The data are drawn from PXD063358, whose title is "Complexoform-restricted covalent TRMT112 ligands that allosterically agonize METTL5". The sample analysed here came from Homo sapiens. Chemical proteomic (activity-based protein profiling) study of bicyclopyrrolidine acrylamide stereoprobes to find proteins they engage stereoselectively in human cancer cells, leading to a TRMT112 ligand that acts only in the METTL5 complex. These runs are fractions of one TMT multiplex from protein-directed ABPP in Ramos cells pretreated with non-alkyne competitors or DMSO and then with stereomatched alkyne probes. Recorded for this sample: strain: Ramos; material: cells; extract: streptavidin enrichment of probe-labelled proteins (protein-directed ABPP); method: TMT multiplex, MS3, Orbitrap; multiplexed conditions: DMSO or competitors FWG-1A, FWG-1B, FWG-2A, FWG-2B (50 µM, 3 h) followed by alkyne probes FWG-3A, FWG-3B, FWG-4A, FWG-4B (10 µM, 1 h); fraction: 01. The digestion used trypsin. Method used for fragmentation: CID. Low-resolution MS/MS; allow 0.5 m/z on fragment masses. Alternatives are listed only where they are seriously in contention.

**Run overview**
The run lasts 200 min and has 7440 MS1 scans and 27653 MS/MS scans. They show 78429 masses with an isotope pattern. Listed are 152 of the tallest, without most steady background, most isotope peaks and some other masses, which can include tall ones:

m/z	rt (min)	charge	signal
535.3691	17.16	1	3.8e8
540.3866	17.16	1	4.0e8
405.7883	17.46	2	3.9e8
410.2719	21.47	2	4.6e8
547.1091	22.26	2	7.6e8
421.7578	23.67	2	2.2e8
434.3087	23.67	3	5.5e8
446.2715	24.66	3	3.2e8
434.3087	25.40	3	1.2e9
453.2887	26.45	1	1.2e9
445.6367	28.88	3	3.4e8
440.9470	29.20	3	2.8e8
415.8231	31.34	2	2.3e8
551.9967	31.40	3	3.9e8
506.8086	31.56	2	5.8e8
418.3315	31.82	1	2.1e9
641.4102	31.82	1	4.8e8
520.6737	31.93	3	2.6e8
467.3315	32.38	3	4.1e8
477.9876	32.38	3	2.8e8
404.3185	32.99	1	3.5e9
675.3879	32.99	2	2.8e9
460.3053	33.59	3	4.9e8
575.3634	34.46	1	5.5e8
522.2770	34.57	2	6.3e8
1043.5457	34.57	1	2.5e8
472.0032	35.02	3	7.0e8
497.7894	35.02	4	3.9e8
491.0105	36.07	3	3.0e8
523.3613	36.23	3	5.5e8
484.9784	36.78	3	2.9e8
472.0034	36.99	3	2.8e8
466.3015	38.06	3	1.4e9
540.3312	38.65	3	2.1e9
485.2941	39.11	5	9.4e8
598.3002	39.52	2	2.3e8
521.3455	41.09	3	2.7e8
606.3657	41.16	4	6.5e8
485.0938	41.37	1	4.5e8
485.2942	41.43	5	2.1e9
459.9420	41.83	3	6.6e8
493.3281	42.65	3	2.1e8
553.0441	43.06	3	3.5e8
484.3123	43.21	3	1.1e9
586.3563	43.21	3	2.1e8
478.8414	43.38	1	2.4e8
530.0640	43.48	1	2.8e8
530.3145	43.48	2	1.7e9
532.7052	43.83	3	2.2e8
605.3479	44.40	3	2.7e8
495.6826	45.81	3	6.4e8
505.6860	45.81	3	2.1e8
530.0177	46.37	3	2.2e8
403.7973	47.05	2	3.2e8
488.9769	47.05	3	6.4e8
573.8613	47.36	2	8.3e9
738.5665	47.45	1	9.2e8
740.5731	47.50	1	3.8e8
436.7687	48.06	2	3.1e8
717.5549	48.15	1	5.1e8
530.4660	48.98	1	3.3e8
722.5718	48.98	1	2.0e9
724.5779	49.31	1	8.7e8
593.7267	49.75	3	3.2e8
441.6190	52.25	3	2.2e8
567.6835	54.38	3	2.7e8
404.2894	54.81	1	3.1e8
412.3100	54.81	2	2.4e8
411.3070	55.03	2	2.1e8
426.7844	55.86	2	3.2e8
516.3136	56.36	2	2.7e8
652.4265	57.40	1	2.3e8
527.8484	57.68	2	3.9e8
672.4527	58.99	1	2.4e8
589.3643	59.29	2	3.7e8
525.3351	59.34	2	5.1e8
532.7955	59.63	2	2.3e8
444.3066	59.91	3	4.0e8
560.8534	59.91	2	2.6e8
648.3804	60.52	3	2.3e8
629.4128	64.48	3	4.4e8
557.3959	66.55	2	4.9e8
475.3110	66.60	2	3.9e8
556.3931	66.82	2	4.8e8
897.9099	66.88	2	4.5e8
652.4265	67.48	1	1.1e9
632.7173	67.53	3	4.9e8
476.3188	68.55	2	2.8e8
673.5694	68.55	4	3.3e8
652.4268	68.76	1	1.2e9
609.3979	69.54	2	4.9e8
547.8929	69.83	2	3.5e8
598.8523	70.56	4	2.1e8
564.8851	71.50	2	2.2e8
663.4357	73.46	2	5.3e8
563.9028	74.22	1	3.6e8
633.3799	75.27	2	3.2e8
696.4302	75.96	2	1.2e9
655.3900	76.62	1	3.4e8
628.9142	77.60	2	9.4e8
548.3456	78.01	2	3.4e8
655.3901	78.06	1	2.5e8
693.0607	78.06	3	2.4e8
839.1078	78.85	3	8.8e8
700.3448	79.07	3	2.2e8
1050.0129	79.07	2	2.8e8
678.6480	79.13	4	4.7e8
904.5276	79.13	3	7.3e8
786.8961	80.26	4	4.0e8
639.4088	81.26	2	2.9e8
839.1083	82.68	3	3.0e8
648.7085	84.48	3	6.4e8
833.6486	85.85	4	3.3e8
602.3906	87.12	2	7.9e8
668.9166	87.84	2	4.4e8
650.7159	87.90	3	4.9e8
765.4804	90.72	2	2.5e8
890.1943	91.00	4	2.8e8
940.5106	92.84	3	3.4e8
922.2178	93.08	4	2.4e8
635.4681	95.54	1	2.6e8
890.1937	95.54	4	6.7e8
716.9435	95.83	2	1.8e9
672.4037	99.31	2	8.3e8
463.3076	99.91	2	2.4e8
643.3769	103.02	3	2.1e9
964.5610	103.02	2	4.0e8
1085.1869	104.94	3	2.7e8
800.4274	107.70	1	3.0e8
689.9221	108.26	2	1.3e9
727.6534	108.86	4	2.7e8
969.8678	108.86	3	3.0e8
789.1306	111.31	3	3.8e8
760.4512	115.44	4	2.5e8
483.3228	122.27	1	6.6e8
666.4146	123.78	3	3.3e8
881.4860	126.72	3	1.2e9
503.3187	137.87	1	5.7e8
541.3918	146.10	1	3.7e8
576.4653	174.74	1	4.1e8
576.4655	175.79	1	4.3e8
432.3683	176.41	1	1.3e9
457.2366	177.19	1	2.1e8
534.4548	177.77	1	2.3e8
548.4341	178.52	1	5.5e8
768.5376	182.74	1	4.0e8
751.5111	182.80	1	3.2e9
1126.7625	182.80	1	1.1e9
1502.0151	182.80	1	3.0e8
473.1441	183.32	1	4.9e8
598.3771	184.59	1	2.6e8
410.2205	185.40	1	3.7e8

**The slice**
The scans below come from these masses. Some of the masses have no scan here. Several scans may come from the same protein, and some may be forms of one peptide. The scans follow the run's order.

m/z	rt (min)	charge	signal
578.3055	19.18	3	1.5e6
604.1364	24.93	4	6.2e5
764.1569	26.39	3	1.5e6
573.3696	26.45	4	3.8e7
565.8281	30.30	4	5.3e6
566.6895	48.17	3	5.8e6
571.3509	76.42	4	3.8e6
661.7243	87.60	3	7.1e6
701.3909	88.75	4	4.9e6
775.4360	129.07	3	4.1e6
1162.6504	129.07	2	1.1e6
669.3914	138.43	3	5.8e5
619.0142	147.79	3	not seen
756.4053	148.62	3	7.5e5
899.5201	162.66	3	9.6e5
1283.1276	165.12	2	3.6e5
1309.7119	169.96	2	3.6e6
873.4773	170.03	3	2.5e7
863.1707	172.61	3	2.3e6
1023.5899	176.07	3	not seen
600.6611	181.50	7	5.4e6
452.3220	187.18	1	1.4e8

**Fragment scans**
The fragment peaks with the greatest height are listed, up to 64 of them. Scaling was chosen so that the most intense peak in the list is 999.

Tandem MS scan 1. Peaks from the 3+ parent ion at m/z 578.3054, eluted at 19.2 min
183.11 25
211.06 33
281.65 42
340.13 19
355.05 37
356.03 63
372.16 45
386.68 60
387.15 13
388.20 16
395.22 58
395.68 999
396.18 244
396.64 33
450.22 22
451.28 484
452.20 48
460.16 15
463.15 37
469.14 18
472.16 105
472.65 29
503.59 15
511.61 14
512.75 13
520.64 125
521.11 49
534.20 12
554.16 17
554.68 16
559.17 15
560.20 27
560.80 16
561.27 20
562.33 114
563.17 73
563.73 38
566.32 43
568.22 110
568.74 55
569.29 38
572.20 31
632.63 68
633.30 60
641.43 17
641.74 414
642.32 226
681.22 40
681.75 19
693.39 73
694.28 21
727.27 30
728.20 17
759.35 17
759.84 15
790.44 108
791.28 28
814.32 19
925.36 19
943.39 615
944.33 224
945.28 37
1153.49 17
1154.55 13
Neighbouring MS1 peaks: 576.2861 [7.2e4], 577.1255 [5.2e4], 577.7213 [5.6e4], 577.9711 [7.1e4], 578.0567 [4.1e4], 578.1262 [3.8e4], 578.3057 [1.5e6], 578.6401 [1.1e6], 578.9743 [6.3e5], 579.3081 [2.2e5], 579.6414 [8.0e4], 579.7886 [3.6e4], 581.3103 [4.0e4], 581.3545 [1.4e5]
Top candidate: SQRPEESEPLEK[TMTpro] (confidence 0.99)
Source protein: 5'-nucleotidase domain-containing protein 1 (NT5DC1, Q5TFE4)
Marked peaks:
| m/z | ion |
|---|---|
| 395.68 | y4^2+ |
| 943.39 | b8 |
| 451.28 | y1 |
| 641.74 | b11^2+ |
| 944.33 | b8 isotope |
| 520.64 | b9^2+ |
| 562.33 | y2-H2O |
| 568.22 | y7^2+ or b10-H2O^2+ |
| 790.44 | y4 |
| 472.16 | b8^2+ |
| 693.39 | y3 |
| 372.16 | b3 |
| 463.15 | b8-H2O^2+ |
| 727.27 | b6 |
| 791.28 | y4 isotope |
| 694.28 | y3 isotope |
| 814.32 | b7 |
| 1153.49 | b10 |
| 728.20 | b6 isotope |
| 1154.55 | b10 isotope |

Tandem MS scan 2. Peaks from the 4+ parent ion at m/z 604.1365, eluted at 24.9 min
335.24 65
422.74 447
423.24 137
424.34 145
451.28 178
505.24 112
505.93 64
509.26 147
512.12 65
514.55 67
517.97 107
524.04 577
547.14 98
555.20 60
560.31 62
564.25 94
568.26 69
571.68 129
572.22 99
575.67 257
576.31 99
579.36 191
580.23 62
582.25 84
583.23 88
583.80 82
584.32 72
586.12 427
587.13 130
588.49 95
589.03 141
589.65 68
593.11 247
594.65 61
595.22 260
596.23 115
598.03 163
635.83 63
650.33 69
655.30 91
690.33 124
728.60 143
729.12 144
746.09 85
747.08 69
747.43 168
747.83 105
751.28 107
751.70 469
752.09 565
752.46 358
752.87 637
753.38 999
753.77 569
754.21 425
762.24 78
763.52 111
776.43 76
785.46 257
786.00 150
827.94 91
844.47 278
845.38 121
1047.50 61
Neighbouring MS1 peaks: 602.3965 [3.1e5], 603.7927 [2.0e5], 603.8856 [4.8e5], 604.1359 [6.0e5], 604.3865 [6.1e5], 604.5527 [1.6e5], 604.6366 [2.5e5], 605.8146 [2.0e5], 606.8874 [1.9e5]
Top candidate: [TMTpro]-TK[TMTpro]K[TMTpro]PTTPPAQK[TMTpro] (confidence 0.99)
Source protein: Zinc finger protein 64 (ZFP64, Q9NTW7)
Marked peaks:
| m/z | ion |
|---|---|
| 524.04 | y7^2+ |
| 422.74 | y5^2+ |
| 844.47 | y5 |
| 785.46 | b6^2+ |
| 579.36 | y2 |
| 451.28 | y1 |
| 747.43 | y4 |
| 845.38 | y5 isotope |
| 572.22 | y8^2+ |
| 655.30 | b10^3+ |
| 776.43 | b6-H2O^2+ |
| 650.33 | y3 |
| 635.83 | b3^2+ |
| 580.23 | y2 isotope |

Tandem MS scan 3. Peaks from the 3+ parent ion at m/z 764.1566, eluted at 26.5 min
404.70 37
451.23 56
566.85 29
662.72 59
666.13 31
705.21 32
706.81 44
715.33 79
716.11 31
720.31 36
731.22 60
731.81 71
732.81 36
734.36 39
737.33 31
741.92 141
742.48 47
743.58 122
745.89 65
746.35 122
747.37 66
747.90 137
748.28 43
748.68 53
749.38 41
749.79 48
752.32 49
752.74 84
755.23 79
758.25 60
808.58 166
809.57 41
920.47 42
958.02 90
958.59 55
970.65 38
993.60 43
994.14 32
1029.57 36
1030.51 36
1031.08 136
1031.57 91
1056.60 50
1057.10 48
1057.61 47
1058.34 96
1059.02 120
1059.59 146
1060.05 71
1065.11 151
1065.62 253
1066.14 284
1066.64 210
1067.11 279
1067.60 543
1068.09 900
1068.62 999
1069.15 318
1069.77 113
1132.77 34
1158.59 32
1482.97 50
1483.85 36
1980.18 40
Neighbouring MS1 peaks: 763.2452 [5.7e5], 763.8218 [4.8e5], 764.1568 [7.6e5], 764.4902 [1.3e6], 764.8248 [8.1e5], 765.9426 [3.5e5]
Top candidate: [TMTpro]-AK[TMTpro]PLNTSSK[TMTpro]K[TMTpro] (confidence 0.90)
Source protein: 5'-nucleotidase domain-containing protein 1 (NT5DC1, Q5TFE4)
Marked peaks:
| m/z | ion |
|---|---|
| 808.58 | b2 |
| 741.92 | y8^2+ |
| 958.02 | y9^2+ |
| 758.25 | p-H2O^3+ |
| 451.23 | y1 |
| 1482.97 | y8 |
| 920.47 | b9^2+ |
| 809.57 | b2 isotope |
| 970.65 | y3 |
| 404.70 | b2^2+ |
| 1483.85 | y8 isotope |
| 1132.77 | b5 |
| 1158.59 | y5 |
| 566.85 | b5^2+ |

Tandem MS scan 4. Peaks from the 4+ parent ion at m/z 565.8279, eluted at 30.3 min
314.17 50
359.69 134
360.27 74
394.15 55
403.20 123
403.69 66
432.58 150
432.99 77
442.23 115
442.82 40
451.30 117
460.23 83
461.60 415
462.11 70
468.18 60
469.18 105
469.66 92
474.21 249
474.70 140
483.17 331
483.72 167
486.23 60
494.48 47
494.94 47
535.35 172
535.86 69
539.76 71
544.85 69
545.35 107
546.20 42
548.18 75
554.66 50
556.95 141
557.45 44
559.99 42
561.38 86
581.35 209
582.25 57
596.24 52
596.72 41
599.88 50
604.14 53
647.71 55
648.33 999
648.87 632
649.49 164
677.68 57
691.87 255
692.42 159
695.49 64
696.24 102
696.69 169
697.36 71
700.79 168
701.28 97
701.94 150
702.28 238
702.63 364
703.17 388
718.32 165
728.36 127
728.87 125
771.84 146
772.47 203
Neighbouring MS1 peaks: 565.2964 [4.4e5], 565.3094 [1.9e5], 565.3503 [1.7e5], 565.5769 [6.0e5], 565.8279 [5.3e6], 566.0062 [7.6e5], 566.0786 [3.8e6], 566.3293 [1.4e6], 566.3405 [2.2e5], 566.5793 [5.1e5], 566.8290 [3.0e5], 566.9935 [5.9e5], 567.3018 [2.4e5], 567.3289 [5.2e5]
Top candidate: [TMTpro]-YLHSC[Carbamidomethyl]PESVK[TMTpro]K[TMTpro] (confidence 0.99)
Source protein: 5'-nucleotidase domain-containing protein 1 (NT5DC1, Q5TFE4)
Marked peaks:
| m/z | ion |
|---|---|
| 648.33 | y6^2+ |
| 483.17 | b5^2+ |
| 581.35 | b2 |
| 718.32 | b3 |
| 359.69 | b3^2+ |
| 728.36 | y7^2+ |
| 403.20 | b4^2+ |
| 451.30 | y1 |
| 468.18 | b1 |
| 582.25 | b2 isotope |
| 599.88 | y5^2+ |

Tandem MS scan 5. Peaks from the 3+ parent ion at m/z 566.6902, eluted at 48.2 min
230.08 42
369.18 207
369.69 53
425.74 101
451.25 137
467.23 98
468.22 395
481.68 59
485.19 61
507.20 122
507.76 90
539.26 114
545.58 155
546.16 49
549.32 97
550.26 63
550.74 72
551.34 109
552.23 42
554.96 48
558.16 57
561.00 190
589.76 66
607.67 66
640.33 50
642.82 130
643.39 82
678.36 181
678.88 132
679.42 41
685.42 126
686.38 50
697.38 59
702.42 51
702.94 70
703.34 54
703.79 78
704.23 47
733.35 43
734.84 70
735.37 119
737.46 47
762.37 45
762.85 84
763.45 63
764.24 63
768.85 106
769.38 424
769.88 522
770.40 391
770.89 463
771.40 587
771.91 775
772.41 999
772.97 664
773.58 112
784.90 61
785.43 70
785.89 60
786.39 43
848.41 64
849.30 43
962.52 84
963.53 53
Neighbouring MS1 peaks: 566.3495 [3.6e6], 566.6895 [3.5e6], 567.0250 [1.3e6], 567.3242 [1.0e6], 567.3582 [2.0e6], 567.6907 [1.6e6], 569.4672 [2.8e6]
Top candidate: [TMTpro]-K[TMTpro]LYSIAAPAR (confidence 0.90)
Source protein: Lysophosphatidylserine lipase ABHD12 (ABHD12, Q8N2K0)
Marked peaks:
| m/z | ion |
|---|---|
| 369.18 | b1^2+ |
| 561.00 | p-H2O^3+ |
| 678.36 | b7^2+ |
| 642.82 | b6^2+ |
| 685.42 | y7 |
| 507.20 | b3^2+ |
| 551.34 | b4^2+ |
| 425.74 | b2^2+ |
| 762.85 | b9^2+ |
| 848.41 | y8 |
| 485.19 | y5 |
| 686.38 | y7 isotope |
| 737.46 | b1 |
| 849.30 | y8 isotope |

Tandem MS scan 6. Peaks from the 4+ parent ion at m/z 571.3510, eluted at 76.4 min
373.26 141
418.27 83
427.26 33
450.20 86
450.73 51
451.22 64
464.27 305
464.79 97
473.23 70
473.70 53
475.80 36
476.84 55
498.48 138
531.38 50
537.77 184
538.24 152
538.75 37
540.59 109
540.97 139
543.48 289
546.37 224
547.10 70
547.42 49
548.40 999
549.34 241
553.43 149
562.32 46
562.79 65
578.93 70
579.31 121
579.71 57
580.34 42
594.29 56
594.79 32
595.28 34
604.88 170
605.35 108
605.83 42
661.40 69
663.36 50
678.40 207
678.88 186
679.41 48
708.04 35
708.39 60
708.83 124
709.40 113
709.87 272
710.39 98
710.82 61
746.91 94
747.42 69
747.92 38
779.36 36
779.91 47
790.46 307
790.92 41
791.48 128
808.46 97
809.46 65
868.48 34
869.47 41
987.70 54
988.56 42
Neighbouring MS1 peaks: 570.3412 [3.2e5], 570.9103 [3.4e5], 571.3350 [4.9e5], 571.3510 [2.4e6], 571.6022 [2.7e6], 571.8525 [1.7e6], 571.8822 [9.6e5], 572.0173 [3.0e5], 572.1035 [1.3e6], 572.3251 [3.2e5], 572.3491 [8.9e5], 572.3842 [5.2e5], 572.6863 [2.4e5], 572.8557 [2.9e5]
Top candidate: [TMTpro]-IQPFHFIK[TMTpro]DPK[TMTpro] (confidence 0.99)
Source protein: F-box only protein 22 (FBXO22, Q8NEZ5)
Marked peaks:
| m/z | ion |
|---|---|
| 548.40 | y2 |
| 790.46 | b4 |
| 464.27 | b5^2+ |
| 549.34 | y2 isotope |
| 546.37 | b2 |
| 678.40 | y6^2+ |
| 537.77 | b6^2+ |
| 604.88 | y5^2+ |
| 540.97 | b8^3+ |
| 498.48 | y7^3+ |
| 579.31 | b9^3+ |
| 746.91 | y7^2+ |
| 418.27 | b1 |
| 663.36 | y3 |

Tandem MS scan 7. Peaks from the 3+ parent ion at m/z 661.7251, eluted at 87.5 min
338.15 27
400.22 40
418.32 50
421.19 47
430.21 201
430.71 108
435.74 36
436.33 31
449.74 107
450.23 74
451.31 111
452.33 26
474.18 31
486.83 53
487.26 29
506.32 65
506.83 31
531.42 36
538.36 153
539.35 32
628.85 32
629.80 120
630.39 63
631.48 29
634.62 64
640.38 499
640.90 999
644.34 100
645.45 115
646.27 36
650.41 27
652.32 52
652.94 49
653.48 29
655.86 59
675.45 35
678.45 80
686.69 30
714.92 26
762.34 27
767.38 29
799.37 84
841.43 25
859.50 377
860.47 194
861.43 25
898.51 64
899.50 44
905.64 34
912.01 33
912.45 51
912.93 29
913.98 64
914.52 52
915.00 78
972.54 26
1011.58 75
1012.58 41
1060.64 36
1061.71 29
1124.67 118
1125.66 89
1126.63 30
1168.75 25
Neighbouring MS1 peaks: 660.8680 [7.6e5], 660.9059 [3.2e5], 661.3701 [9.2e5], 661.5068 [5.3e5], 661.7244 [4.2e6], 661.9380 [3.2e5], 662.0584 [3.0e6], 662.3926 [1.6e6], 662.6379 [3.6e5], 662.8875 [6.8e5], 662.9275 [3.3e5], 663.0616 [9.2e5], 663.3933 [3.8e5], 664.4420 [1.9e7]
Top candidate: [TMTpro]-LSM[Oxidation]FVLLPSHSK[TMTpro] (confidence 0.99)
Source protein: Serpin B12 (SERPINB12, Q96P63)
Marked peaks:
| m/z | ion |
|---|---|
| 859.50 | y5 |
| 430.21 | y5^2+ |
| 860.47 | y5 isotope |
| 538.36 | y2 |
| 1124.67 | b7 |
| 451.31 | y1 |
| 449.74 | b5^2+ |
| 1125.66 | b7 isotope |
| 799.37 | b4 |
| 1011.58 | b6 |
| 506.32 | b6^2+ |
| 898.51 | b5 |
| 486.83 | y6^2+ |
| 652.32 | b3 |
| 418.32 | b1 |
| 899.50 | b5 isotope |
| 1012.58 | b6 isotope |
| 675.45 | y3 |
| 539.35 | y2 isotope |
| 762.34 | y4 |
| 972.54 | y6 |
| 452.33 | y1 isotope |
| 841.43 | y5-H2O |

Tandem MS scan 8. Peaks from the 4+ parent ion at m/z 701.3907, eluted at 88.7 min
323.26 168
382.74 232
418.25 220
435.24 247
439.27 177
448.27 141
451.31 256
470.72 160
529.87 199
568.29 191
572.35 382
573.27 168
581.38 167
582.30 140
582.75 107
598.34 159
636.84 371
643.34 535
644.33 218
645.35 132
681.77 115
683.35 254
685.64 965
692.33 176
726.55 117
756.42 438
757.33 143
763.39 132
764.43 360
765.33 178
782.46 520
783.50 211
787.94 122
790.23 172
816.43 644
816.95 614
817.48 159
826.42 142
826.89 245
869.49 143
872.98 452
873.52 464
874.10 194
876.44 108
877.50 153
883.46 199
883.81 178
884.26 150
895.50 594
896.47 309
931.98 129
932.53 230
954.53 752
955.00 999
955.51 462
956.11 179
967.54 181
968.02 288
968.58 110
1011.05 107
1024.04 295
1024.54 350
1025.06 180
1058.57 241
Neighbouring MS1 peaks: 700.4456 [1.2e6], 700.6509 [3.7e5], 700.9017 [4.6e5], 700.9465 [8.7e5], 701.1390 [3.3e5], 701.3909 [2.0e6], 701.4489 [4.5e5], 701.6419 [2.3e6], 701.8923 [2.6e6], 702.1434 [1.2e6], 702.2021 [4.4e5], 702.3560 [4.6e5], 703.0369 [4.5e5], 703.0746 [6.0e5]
Top candidate: [TMTpro]-EFNSLHISNK[TMTpro]DGC[Carbamidomethyl]QLK[TMTpro] (confidence 0.75)
Source protein: Ras association domain-containing protein 9 (RASSF9, O75901), if the peptide is right
Marked peaks:
| m/z | ion |
|---|---|
| 955.00 | y11^2+ |
| 895.50 | b5 |
| 782.46 | b4 |
| 636.84 | y11^3+ |
| 764.43 | b4-H2O |
| 1024.54 | y6 |
| 896.47 | b5 isotope |
| 451.31 | y1 |
| 783.50 | b4 isotope |
| 692.33 | y3 |
| 581.38 | b2 |
| 1011.05 | y12^2+ |

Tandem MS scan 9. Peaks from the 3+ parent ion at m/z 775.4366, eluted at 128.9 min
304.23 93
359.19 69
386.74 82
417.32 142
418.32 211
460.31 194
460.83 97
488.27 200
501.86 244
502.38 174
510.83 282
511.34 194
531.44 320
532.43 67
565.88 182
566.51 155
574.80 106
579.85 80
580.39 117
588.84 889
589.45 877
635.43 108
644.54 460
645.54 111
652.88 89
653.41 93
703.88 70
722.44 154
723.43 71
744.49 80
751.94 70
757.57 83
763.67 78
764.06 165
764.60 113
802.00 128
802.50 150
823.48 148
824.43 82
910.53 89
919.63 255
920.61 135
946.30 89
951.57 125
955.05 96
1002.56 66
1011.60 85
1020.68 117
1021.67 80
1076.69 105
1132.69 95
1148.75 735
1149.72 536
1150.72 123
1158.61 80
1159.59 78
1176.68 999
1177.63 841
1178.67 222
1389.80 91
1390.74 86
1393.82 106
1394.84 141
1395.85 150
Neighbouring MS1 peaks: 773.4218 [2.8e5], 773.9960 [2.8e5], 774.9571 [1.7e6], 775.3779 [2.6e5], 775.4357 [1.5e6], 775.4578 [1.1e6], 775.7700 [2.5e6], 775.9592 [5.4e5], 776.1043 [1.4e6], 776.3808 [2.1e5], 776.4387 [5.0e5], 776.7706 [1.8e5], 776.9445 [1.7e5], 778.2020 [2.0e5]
Top candidate: [TMTpro]-LLLQFTQPQQTSFALER (confidence 0.99)
Source protein: Uncharacterized protein C8orf76 (C8orf76, Q96K31) (or a close relative)
Marked peaks:
| m/z | ion |
|---|---|
| 1176.68 | y10 |
| 588.84 | y10^2+ |
| 1177.63 | y10 isotope |
| 1148.75 | b7 |
| 1149.72 | b7 isotope |
| 644.54 | b3 |
| 531.44 | b2 |
| 919.63 | b5 |
| 418.32 | b1 |
| 488.27 | y4 |
| 722.44 | y6 |
| 823.48 | y7 |
| 417.32 | y3 |
| 920.61 | b5 isotope |
| 802.00 | b11^2+ |
| 951.57 | y8 |
| 1020.68 | b6 |
| 645.54 | b3 isotope |
| 635.43 | y5 |
| 304.23 | y2 |
| 652.88 | y11^2+ |
| 824.43 | y7 isotope |
| 744.49 | a4 |
| 1021.67 | b6 isotope |
| 1158.61 | y10-H2O |
| 579.85 | y10-H2O^2+ |
| 723.43 | y6 isotope |
| 751.94 | b10^2+ |
| 532.43 | b2 isotope |

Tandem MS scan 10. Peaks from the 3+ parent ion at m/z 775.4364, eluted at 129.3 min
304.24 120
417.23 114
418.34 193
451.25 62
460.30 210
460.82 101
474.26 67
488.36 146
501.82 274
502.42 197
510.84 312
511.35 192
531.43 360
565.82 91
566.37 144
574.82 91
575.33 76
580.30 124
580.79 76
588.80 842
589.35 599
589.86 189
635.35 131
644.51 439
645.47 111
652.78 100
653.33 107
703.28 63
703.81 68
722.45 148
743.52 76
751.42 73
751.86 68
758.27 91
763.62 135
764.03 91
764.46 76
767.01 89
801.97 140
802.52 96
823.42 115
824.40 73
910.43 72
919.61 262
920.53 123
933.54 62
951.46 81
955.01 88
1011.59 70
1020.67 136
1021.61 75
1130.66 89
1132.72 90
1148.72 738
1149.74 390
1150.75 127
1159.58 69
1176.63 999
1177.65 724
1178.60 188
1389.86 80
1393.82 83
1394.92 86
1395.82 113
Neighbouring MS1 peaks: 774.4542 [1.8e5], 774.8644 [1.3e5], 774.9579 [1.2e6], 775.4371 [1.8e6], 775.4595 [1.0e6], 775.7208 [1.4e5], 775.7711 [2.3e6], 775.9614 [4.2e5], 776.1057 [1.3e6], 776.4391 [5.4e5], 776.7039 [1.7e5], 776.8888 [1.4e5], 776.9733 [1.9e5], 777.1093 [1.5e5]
Same precursor as scan 9 and at about the same time. Shared peaks include that scan's y4, y5, y6, y7, y8, y10, y10^2+ and y11^2+.
Top candidate: [TMTpro]-LLLQFTQPQQTSFALER (confidence 0.99)
Source protein: Uncharacterized protein C8orf76 (C8orf76, Q96K31) (or a close relative)
Marked peaks:
| m/z | ion |
|---|---|
| 1176.63 | y10 |
| 588.80 | y10^2+ |
| 1148.72 | b7 |
| 1177.65 | y10 isotope |
| 644.51 | b3 |
| 1149.74 | b7 isotope |
| 531.43 | b2 |
| 510.84 | b6^2+ |
| 919.61 | b5 |
| 460.30 | b5^2+ |
| 418.34 | b1 |
| 722.45 | y6 |
| 488.36 | y4 |
| 801.97 | b11^2+ |
| 1020.67 | b6 |
| 635.35 | y5 |
| 920.53 | b5 isotope |
| 304.24 | y2 |
| 823.42 | y7 |
| 417.23 | y3 |
| 645.47 | b3 isotope |
| 653.33 | y11^2+ |
| 1130.66 | b7-H2O |
| 955.01 | b14^2+ |
| 951.46 | y8 |
| 1021.61 | b6 isotope |
| 751.42 | b10^2+ |
| 824.40 | y7 isotope |
| 1159.58 | y10-NH3 |
| 703.81 | y12^2+ |
| 933.54 | y8-H2O |

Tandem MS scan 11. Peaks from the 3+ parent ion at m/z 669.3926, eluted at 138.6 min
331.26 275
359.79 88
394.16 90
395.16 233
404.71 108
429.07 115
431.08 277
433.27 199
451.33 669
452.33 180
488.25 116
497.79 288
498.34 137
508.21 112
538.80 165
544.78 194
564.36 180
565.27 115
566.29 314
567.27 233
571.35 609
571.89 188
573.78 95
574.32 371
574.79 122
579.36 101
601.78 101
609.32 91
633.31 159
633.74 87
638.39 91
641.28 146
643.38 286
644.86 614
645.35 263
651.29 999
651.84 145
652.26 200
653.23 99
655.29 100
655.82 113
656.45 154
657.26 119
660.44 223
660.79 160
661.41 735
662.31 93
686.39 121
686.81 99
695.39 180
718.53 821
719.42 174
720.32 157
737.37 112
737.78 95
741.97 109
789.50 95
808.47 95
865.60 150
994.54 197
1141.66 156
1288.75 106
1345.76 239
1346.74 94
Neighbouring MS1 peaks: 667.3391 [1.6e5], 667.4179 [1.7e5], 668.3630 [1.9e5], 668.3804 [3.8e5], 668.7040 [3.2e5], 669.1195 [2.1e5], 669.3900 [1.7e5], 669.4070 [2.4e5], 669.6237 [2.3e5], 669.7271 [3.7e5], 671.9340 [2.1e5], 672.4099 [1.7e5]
Top candidate: [TMTpro]-YVAGIEGFFGPLK[TMTpro] (confidence 0.99)
Source protein: Protein sel-1 homolog 3 (SEL1L3, Q68CR1)
Marked peaks:
| m/z | ion |
|---|---|
| 718.53 | y4 |
| 661.41 | y3 |
| 451.33 | y1 |
| 644.86 | b9^2+ |
| 571.35 | b8^2+ |
| 497.79 | b7^2+ |
| 331.26 | y3^2+ |
| 1345.76 | b10 |
| 433.27 | y1-H2O or y5^2+ |
| 994.54 | b7 |
| 564.36 | y2 |
| 695.39 | b4 |
| 452.33 | y1 isotope |
| 719.42 | y4 isotope |
| 1141.66 | b8 |
| 656.45 | y9^2+ |
| 865.60 | y5 |
| 1288.75 | b9 |
| 808.47 | b5 |
| 1346.74 | b10 isotope |
| 662.31 | y3 isotope |
| 638.39 | b3 |
| 359.79 | y4^2+ |

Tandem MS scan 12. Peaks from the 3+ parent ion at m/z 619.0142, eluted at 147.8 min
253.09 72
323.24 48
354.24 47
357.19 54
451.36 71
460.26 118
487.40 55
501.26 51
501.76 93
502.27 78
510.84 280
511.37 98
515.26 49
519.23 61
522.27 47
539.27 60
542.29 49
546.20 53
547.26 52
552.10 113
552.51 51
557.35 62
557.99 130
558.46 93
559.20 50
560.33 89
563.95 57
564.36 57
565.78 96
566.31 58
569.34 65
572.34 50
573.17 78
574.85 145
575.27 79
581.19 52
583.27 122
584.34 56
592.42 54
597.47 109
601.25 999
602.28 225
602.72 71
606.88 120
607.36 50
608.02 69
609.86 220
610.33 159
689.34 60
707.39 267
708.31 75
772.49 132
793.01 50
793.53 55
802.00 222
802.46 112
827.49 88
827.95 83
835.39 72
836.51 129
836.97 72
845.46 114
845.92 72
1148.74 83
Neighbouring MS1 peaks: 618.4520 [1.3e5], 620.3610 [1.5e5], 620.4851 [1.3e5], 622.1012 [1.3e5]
Compared with scan 10, this peptide measures about 469.27 Da lighter. Recurring here: that scan's b6^2+, b7 and b11^2+. Shifted by that mass: that scan's y6 to 253.09 (y2 here), y7 to 354.24 (y3 here), y10 to 707.39 (y6 here).
Top candidate: [TMTpro]-LLLQFTQPQQTSF (confidence 0.90)
Source protein: Uncharacterized protein C8orf76 (C8orf76, Q96K31) (or a close relative)
Marked peaks:
| m/z | ion |
|---|---|
| 510.84 | b6^2+ |
| 707.39 | y6 |
| 802.00 | b11^2+ |
| 610.33 | y5 |
| 574.85 | b7^2+ |
| 772.49 | b4 |
| 836.51 | b12-H2O^2+ |
| 845.46 | b12^2+ |
| 501.76 | b6-H2O^2+ |
| 1148.74 | b7 |
| 708.31 | y6 isotope |
| 835.39 | y7 |
| 253.09 | y2 |
| 689.34 | y6-H2O |
| 793.01 | b11-H2O^2+ |
| 354.24 | y3 |

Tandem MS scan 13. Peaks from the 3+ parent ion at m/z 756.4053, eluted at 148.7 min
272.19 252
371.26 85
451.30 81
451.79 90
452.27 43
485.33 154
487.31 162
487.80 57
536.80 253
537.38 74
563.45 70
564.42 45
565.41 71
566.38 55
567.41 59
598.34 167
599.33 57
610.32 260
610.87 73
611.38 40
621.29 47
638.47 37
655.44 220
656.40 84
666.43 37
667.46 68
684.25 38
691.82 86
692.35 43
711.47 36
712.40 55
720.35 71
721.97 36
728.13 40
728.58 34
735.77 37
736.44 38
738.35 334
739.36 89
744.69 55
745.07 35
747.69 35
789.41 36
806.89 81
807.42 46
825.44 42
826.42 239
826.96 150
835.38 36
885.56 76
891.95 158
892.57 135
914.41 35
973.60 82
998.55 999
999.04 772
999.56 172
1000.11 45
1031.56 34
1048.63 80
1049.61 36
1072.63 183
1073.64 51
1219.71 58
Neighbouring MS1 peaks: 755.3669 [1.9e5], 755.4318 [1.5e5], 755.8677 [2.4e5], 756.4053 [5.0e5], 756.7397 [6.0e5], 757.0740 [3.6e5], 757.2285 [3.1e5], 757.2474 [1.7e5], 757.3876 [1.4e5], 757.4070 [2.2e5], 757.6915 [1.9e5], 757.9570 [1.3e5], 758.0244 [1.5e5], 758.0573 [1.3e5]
Top candidate: [TMTpro]-ASYYLAVFYETGLNVPR (confidence 0.99)
Source protein: Protein sel-1 homolog 3 (SEL1L3, Q68CR1)
Marked peaks:
| m/z | ion |
|---|---|
| 998.55 | b15^2+ |
| 610.32 | b8^2+ |
| 536.80 | b7^2+ |
| 272.19 | y2 |
| 826.42 | b12-H2O^2+ |
| 655.44 | y6 |
| 1072.63 | b7 |
| 487.31 | b6^2+ |
| 891.95 | b13^2+ |
| 485.33 | y4 |
| 451.79 | b5^2+ |
| 691.82 | b9^2+ |
| 371.26 | y3 |
| 656.40 | y6 isotope |
| 973.60 | b6 |
| 806.89 | b11^2+ |
| 1048.63 | y9 |
| 885.56 | y8 |
| 1219.71 | b8 |
| 1073.64 | b7 isotope |
| 789.41 | b4 |
| 1049.61 | y9 isotope |
| 1031.56 | y9-NH3 |

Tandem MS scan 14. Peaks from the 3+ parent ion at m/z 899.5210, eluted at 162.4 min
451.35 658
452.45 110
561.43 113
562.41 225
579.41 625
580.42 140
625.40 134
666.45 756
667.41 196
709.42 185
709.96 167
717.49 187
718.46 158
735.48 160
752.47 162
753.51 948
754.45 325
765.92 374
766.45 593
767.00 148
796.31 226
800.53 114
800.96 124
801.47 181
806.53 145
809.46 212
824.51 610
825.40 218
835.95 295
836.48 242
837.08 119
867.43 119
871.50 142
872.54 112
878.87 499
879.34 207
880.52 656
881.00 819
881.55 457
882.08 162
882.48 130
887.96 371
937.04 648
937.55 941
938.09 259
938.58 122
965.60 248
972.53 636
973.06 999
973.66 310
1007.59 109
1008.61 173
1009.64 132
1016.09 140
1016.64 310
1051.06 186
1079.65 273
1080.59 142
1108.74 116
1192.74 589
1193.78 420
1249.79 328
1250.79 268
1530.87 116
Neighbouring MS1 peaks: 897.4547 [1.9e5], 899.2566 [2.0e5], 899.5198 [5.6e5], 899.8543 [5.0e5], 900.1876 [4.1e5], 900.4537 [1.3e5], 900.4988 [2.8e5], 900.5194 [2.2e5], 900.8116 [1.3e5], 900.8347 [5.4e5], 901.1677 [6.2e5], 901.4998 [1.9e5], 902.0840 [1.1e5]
Top candidate: [TMTpro]-LAEAYLNLGPALSAALASSQK[TMTpro] (confidence 0.99)
Source protein: Uncharacterized protein C8orf76 (C8orf76, Q96K31) (or a close relative)
Marked peaks:
| m/z | ion |
|---|---|
| 753.51 | y4 |
| 937.55 | y6 |
| 881.00 | b15^2+ |
| 666.45 | y3 |
| 451.35 | y1 |
| 937.04 | b16^2+ |
| 972.53 | b17^2+ |
| 579.41 | y2 |
| 824.51 | y5 |
| 1192.74 | b8 |
| 1193.78 | b8 isotope |
| 765.92 | b12^2+ |
| 1249.79 | b9 |
| 754.45 | y4 isotope |
| 1079.65 | y8 or b7 |
| 1250.79 | b9 isotope |
| 965.60 | b6 |
| 562.41 | y2-NH3 |
| 825.40 | y5 isotope |
| 809.46 | y14^2+ or b13^2+ |
| 667.41 | y3 isotope |
| 709.42 | b11^2+ |
| 1008.61 | y7 |
| 735.48 | y4-H2O |
| 806.53 | y5-H2O |
| 871.50 | b15-H2O^2+ |
| 1016.09 | b18^2+ |
| 580.42 | y2 isotope |
| 1009.64 | y7 isotope |
| 1530.87 | b12 |
| 800.53 | b13-H2O^2+ or y14-H2O^2+ |
| 561.43 | y2-H2O |
| 452.45 | y1 isotope |

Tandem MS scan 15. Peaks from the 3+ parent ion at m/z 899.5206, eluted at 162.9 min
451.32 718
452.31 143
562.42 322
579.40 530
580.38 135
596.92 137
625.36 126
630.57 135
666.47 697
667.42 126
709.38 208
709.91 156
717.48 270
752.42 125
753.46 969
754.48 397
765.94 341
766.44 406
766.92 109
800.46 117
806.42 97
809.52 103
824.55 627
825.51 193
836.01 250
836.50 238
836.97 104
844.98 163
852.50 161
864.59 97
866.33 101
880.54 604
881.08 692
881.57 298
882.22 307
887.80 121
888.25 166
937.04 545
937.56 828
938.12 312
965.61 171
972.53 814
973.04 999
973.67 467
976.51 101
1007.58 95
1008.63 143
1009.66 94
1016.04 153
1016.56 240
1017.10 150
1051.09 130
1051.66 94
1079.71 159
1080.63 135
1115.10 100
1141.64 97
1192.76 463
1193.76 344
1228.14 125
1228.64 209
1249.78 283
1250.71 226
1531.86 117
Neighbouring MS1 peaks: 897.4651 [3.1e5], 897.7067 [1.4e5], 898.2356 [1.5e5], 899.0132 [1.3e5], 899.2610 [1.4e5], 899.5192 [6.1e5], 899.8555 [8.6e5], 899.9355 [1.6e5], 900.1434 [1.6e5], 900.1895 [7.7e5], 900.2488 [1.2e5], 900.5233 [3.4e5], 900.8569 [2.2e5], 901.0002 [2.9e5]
The same precursor as scan 14 and at about the same time. The peaks in common include scan 14's b18^2+, y1, y2, y3, y4, y5, y6 and y7.
Top candidate: [TMTpro]-LAEAYLNLGPALSAALASSQK[TMTpro] (confidence 0.99)
Source protein: Uncharacterized protein C8orf76 (C8orf76, Q96K31) (or a close relative)
Marked peaks:
| m/z | ion |
|---|---|
| 973.04 | b17^2+ |
| 753.46 | y4 |
| 937.56 | y6 |
| 451.32 | y1 |
| 666.47 | y3 |
| 824.55 | y5 |
| 880.54 | b15^2+ |
| 937.04 | b16^2+ |
| 579.40 | y2 |
| 1192.76 | b8 |
| 766.44 | b12^2+ |
| 754.48 | y4 isotope |
| 1193.76 | b8 isotope |
| 562.42 | y2-NH3 |
| 1249.78 | b9 |
| 836.01 | b14-H2O^2+ |
| 1250.71 | b9 isotope |
| 709.38 | b11^2+ |
| 825.51 | y5 isotope |
| 965.61 | b6 |
| 844.98 | b14^2+ |
| 852.50 | b5 |
| 1079.71 | y8 |
| 1016.04 | b18^2+ |
| 1008.63 | y7 |
| 452.31 | y1 isotope |
| 580.38 | y2 isotope |
| 1080.63 | y8 isotope |
| 667.42 | y3 isotope |
| 800.46 | b13-H2O^2+ or y14-H2O^2+ |
| 809.52 | y14^2+ or b13^2+ |
| 1009.66 | y7 isotope |
| 1051.66 | a7 |

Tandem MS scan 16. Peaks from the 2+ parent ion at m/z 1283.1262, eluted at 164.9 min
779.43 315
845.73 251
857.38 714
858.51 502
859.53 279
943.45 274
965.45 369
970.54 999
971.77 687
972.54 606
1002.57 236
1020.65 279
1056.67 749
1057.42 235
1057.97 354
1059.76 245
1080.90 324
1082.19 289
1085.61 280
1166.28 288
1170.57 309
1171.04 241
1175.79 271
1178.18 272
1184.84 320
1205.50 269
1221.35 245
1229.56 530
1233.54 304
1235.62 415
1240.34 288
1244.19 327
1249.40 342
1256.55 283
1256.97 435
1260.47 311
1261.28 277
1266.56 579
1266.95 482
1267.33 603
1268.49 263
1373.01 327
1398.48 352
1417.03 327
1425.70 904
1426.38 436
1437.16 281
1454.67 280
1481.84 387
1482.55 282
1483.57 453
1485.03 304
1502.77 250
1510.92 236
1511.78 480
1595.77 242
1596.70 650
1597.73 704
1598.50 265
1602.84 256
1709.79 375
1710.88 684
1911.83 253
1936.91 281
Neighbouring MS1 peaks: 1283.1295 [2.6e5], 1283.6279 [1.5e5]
Top candidate: [TMTpro]-YYFYDNYFDLPGALLC[Carbamidomethyl]AR (confidence 0.90)
Source protein: 5'-nucleotidase domain-containing protein 1 (NT5DC1, Q5TFE4)
Marked peaks:
| m/z | ion |
|---|---|
| 970.54 | y9 |
| 1056.67 | b5 |
| 857.38 | y8 |
| 858.51 | y8 isotope |
| 1170.57 | b6 |
| 1085.61 | y10 |
| 1595.77 | b9 |

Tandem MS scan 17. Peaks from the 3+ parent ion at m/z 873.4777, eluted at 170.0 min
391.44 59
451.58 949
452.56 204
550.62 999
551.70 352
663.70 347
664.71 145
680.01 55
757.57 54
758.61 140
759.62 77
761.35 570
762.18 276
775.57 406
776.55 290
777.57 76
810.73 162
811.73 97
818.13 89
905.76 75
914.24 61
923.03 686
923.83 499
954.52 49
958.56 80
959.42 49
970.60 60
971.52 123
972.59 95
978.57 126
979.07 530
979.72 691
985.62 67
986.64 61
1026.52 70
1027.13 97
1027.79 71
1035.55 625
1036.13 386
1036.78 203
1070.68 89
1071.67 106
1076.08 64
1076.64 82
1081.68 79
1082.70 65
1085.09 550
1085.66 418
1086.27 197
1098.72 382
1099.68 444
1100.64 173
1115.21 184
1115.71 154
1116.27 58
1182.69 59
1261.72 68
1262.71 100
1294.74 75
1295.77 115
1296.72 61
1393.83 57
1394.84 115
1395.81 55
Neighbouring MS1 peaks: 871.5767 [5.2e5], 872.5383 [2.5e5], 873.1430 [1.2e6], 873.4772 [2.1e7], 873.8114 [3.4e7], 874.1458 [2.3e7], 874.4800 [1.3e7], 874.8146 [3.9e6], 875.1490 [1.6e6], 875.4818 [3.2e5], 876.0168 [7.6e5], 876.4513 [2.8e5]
Top candidate: YNLPESAPLIYNSFAQFLVK[TMTpro] (confidence 0.85)
Source protein: 5'-nucleotidase domain-containing protein 1 (NT5DC1, Q5TFE4)
Marked peaks:
| m/z | ion |
|---|---|
| 550.62 | y2 |
| 451.58 | y1 |
| 923.03 | y13^2+ |
| 761.35 | y10^2+ |
| 775.57 | b7 |
| 1098.72 | b10 |
| 551.70 | y2 isotope |
| 663.70 | y3 |
| 452.56 | y1 isotope |
| 810.73 | y4 |
| 664.71 | y3 isotope |
| 758.61 | b7-NH3 |
| 978.57 | b17^2+ |
| 811.73 | y4 isotope |
| 759.62 | b7-NH3 isotope |
| 1261.72 | b11 |
| 985.62 | b9 |
| 391.44 | b3 |
| 757.57 | b7-H2O |

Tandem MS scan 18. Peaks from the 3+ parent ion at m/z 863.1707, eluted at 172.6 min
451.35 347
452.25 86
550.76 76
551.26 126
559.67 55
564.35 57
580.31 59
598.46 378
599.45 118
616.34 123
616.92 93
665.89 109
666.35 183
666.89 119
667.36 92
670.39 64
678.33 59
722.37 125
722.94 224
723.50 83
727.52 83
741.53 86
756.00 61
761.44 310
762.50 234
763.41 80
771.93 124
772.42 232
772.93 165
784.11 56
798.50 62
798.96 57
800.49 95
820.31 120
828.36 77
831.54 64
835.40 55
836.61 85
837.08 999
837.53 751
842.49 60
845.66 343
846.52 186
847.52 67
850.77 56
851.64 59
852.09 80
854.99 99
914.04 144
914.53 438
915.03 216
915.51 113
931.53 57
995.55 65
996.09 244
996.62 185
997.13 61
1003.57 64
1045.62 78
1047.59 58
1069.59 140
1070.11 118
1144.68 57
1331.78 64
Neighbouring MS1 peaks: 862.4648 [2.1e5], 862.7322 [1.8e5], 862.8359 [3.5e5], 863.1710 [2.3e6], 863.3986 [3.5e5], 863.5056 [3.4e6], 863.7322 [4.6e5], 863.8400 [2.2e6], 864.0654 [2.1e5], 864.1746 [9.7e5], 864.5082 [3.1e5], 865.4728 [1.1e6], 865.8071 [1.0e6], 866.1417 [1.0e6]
Top candidate: [TMTpro]-DAINAETVLVLVNAVYFK[TMTpro] (confidence 0.90)
Source protein: Serpin B12 (SERPINB12, Q96P63)
Marked peaks:
| m/z | ion |
|---|---|
| 914.53 | b15^2+ |
| 598.46 | y2 |
| 451.35 | y1 |
| 761.44 | y3 |
| 666.35 | b10^2+ |
| 1069.59 | b17^2+ |
| 722.37 | b11^2+ |
| 771.93 | b12^2+ |
| 616.34 | b9^2+ |
| 599.45 | y2 isotope |
| 452.25 | y1 isotope |
| 1045.62 | y6 |
| 995.55 | b16^2+ |
| 842.49 | y4-H2O |
| 580.31 | y2-H2O |
| 931.53 | y5 |
| 1144.68 | y7 |
| 835.40 | y12^2+ |

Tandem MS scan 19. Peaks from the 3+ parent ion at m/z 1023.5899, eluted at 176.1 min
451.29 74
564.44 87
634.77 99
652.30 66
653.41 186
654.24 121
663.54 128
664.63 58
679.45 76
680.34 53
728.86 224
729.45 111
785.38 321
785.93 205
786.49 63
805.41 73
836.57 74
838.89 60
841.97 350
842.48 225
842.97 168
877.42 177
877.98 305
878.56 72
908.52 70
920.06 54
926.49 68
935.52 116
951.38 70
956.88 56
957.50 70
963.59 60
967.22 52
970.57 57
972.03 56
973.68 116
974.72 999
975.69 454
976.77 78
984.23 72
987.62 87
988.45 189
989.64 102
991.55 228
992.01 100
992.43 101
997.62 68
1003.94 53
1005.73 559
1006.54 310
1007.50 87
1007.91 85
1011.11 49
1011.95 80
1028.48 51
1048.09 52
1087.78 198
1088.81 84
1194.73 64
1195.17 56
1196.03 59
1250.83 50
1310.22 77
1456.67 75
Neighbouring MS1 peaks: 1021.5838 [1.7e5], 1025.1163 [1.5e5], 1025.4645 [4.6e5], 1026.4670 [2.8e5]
Top candidate: [TMTpro]-FDC[Carbamidomethyl]NSVSTAAVLLADILPTLVIK[TMTpro] (confidence 0.90)
Source protein: Battenin (CLN3, Q13286)
Marked peaks:
| m/z | ion |
|---|---|
| 974.72 | y6 |
| 975.69 | y6 isotope |
| 841.97 | b13^2+ |
| 785.38 | b12^2+ |
| 991.55 | b16^2+ |
| 728.86 | b11^2+ |
| 1087.78 | y7 |
| 877.42 | b14^2+ |
| 663.54 | y3 |
| 564.44 | y2 |
| 1088.81 | y7 isotope |
| 1456.67 | b11 |
| 451.29 | y1 |
| 1194.73 | b20-H2O^2+ |
| 664.63 | y3 isotope |
| 1048.09 | b17^2+ |

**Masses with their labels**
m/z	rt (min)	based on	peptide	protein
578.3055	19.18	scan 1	SQRPEESEPLEK[TMTpro]	NT5DC1
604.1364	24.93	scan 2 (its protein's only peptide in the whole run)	[TMTpro]-TK[TMTpro]K[TMTpro]PTTPPAQK[TMTpro]	ZFP64 (rests on one peptide)
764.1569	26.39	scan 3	[TMTpro]-AK[TMTpro]PLNTSSK[TMTpro]K[TMTpro]	NT5DC1
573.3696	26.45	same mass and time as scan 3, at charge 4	[TMTpro]-AK[TMTpro]PLNTSSK[TMTpro]K[TMTpro]	NT5DC1
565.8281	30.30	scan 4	[TMTpro]-YLHSC[Carbamidomethyl]PESVK[TMTpro]K[TMTpro]	NT5DC1
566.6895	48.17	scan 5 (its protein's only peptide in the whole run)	[TMTpro]-K[TMTpro]LYSIAAPAR	ABHD12 (rests on one peptide)
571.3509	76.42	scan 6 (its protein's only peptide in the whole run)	[TMTpro]-IQPFHFIK[TMTpro]DPK[TMTpro]	FBXO22 (rests on one peptide)
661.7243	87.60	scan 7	[TMTpro]-LSM[Oxidation]FVLLPSHSK[TMTpro]	SERPINB12
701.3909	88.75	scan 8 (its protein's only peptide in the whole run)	[TMTpro]-EFNSLHISNK[TMTpro]DGC[Carbamidomethyl]QLK[TMTpro] (uncertain)	RASSF9, if the peptide is right (rests on one peptide)
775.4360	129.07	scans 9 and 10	[TMTpro]-LLLQFTQPQQTSFALER	C8orf76 (or a close relative)
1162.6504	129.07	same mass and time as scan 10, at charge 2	[TMTpro]-LLLQFTQPQQTSFALER	C8orf76 (or a close relative)
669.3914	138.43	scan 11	[TMTpro]-YVAGIEGFFGPLK[TMTpro]	SEL1L3
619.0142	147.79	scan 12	[TMTpro]-LLLQFTQPQQTSF	C8orf76 (or a close relative)
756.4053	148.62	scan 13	[TMTpro]-ASYYLAVFYETGLNVPR	SEL1L3
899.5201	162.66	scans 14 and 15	[TMTpro]-LAEAYLNLGPALSAALASSQK[TMTpro]	C8orf76 (or a close relative)
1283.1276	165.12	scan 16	[TMTpro]-YYFYDNYFDLPGALLC[Carbamidomethyl]AR	NT5DC1
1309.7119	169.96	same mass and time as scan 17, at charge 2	YNLPESAPLIYNSFAQFLVK[TMTpro]	NT5DC1
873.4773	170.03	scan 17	YNLPESAPLIYNSFAQFLVK[TMTpro]	NT5DC1
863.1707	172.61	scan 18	[TMTpro]-DAINAETVLVLVNAVYFK[TMTpro]	SERPINB12
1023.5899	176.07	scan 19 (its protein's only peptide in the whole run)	[TMTpro]-FDC[Carbamidomethyl]NSVSTAAVLLADILPTLVIK[TMTpro]	CLN3 (rests on one peptide)
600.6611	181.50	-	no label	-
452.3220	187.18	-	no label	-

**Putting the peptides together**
- Scans 1, 3, 4, 16 and 17: 5 peptides of 5'-nucleotidase domain-containing protein 1 (NT5DC1, Q5TFE4). These scans cover residues 24-43, 124-141, 193-203, 345-356 and 365-374 of its 455 residues.
- Scans 7 and 18: 2 peptides of Serpin B12 (SERPINB12, Q96P63). These scans cover residues 177-194 and 252-263 of its 405 residues.
- Scans 9, 10, 12, 14 and 15: 3 peptides of Uncharacterized protein C8orf76 (C8orf76, Q96K31). These scans cover residues 170-190 and 273-289 of its 380 residues. Each could also come from a close relative.
- Scans 11 and 13: 2 peptides of Protein sel-1 homolog 3 (SEL1L3, Q68CR1). These scans cover residues 407-419 and 572-588 of its 1132 residues.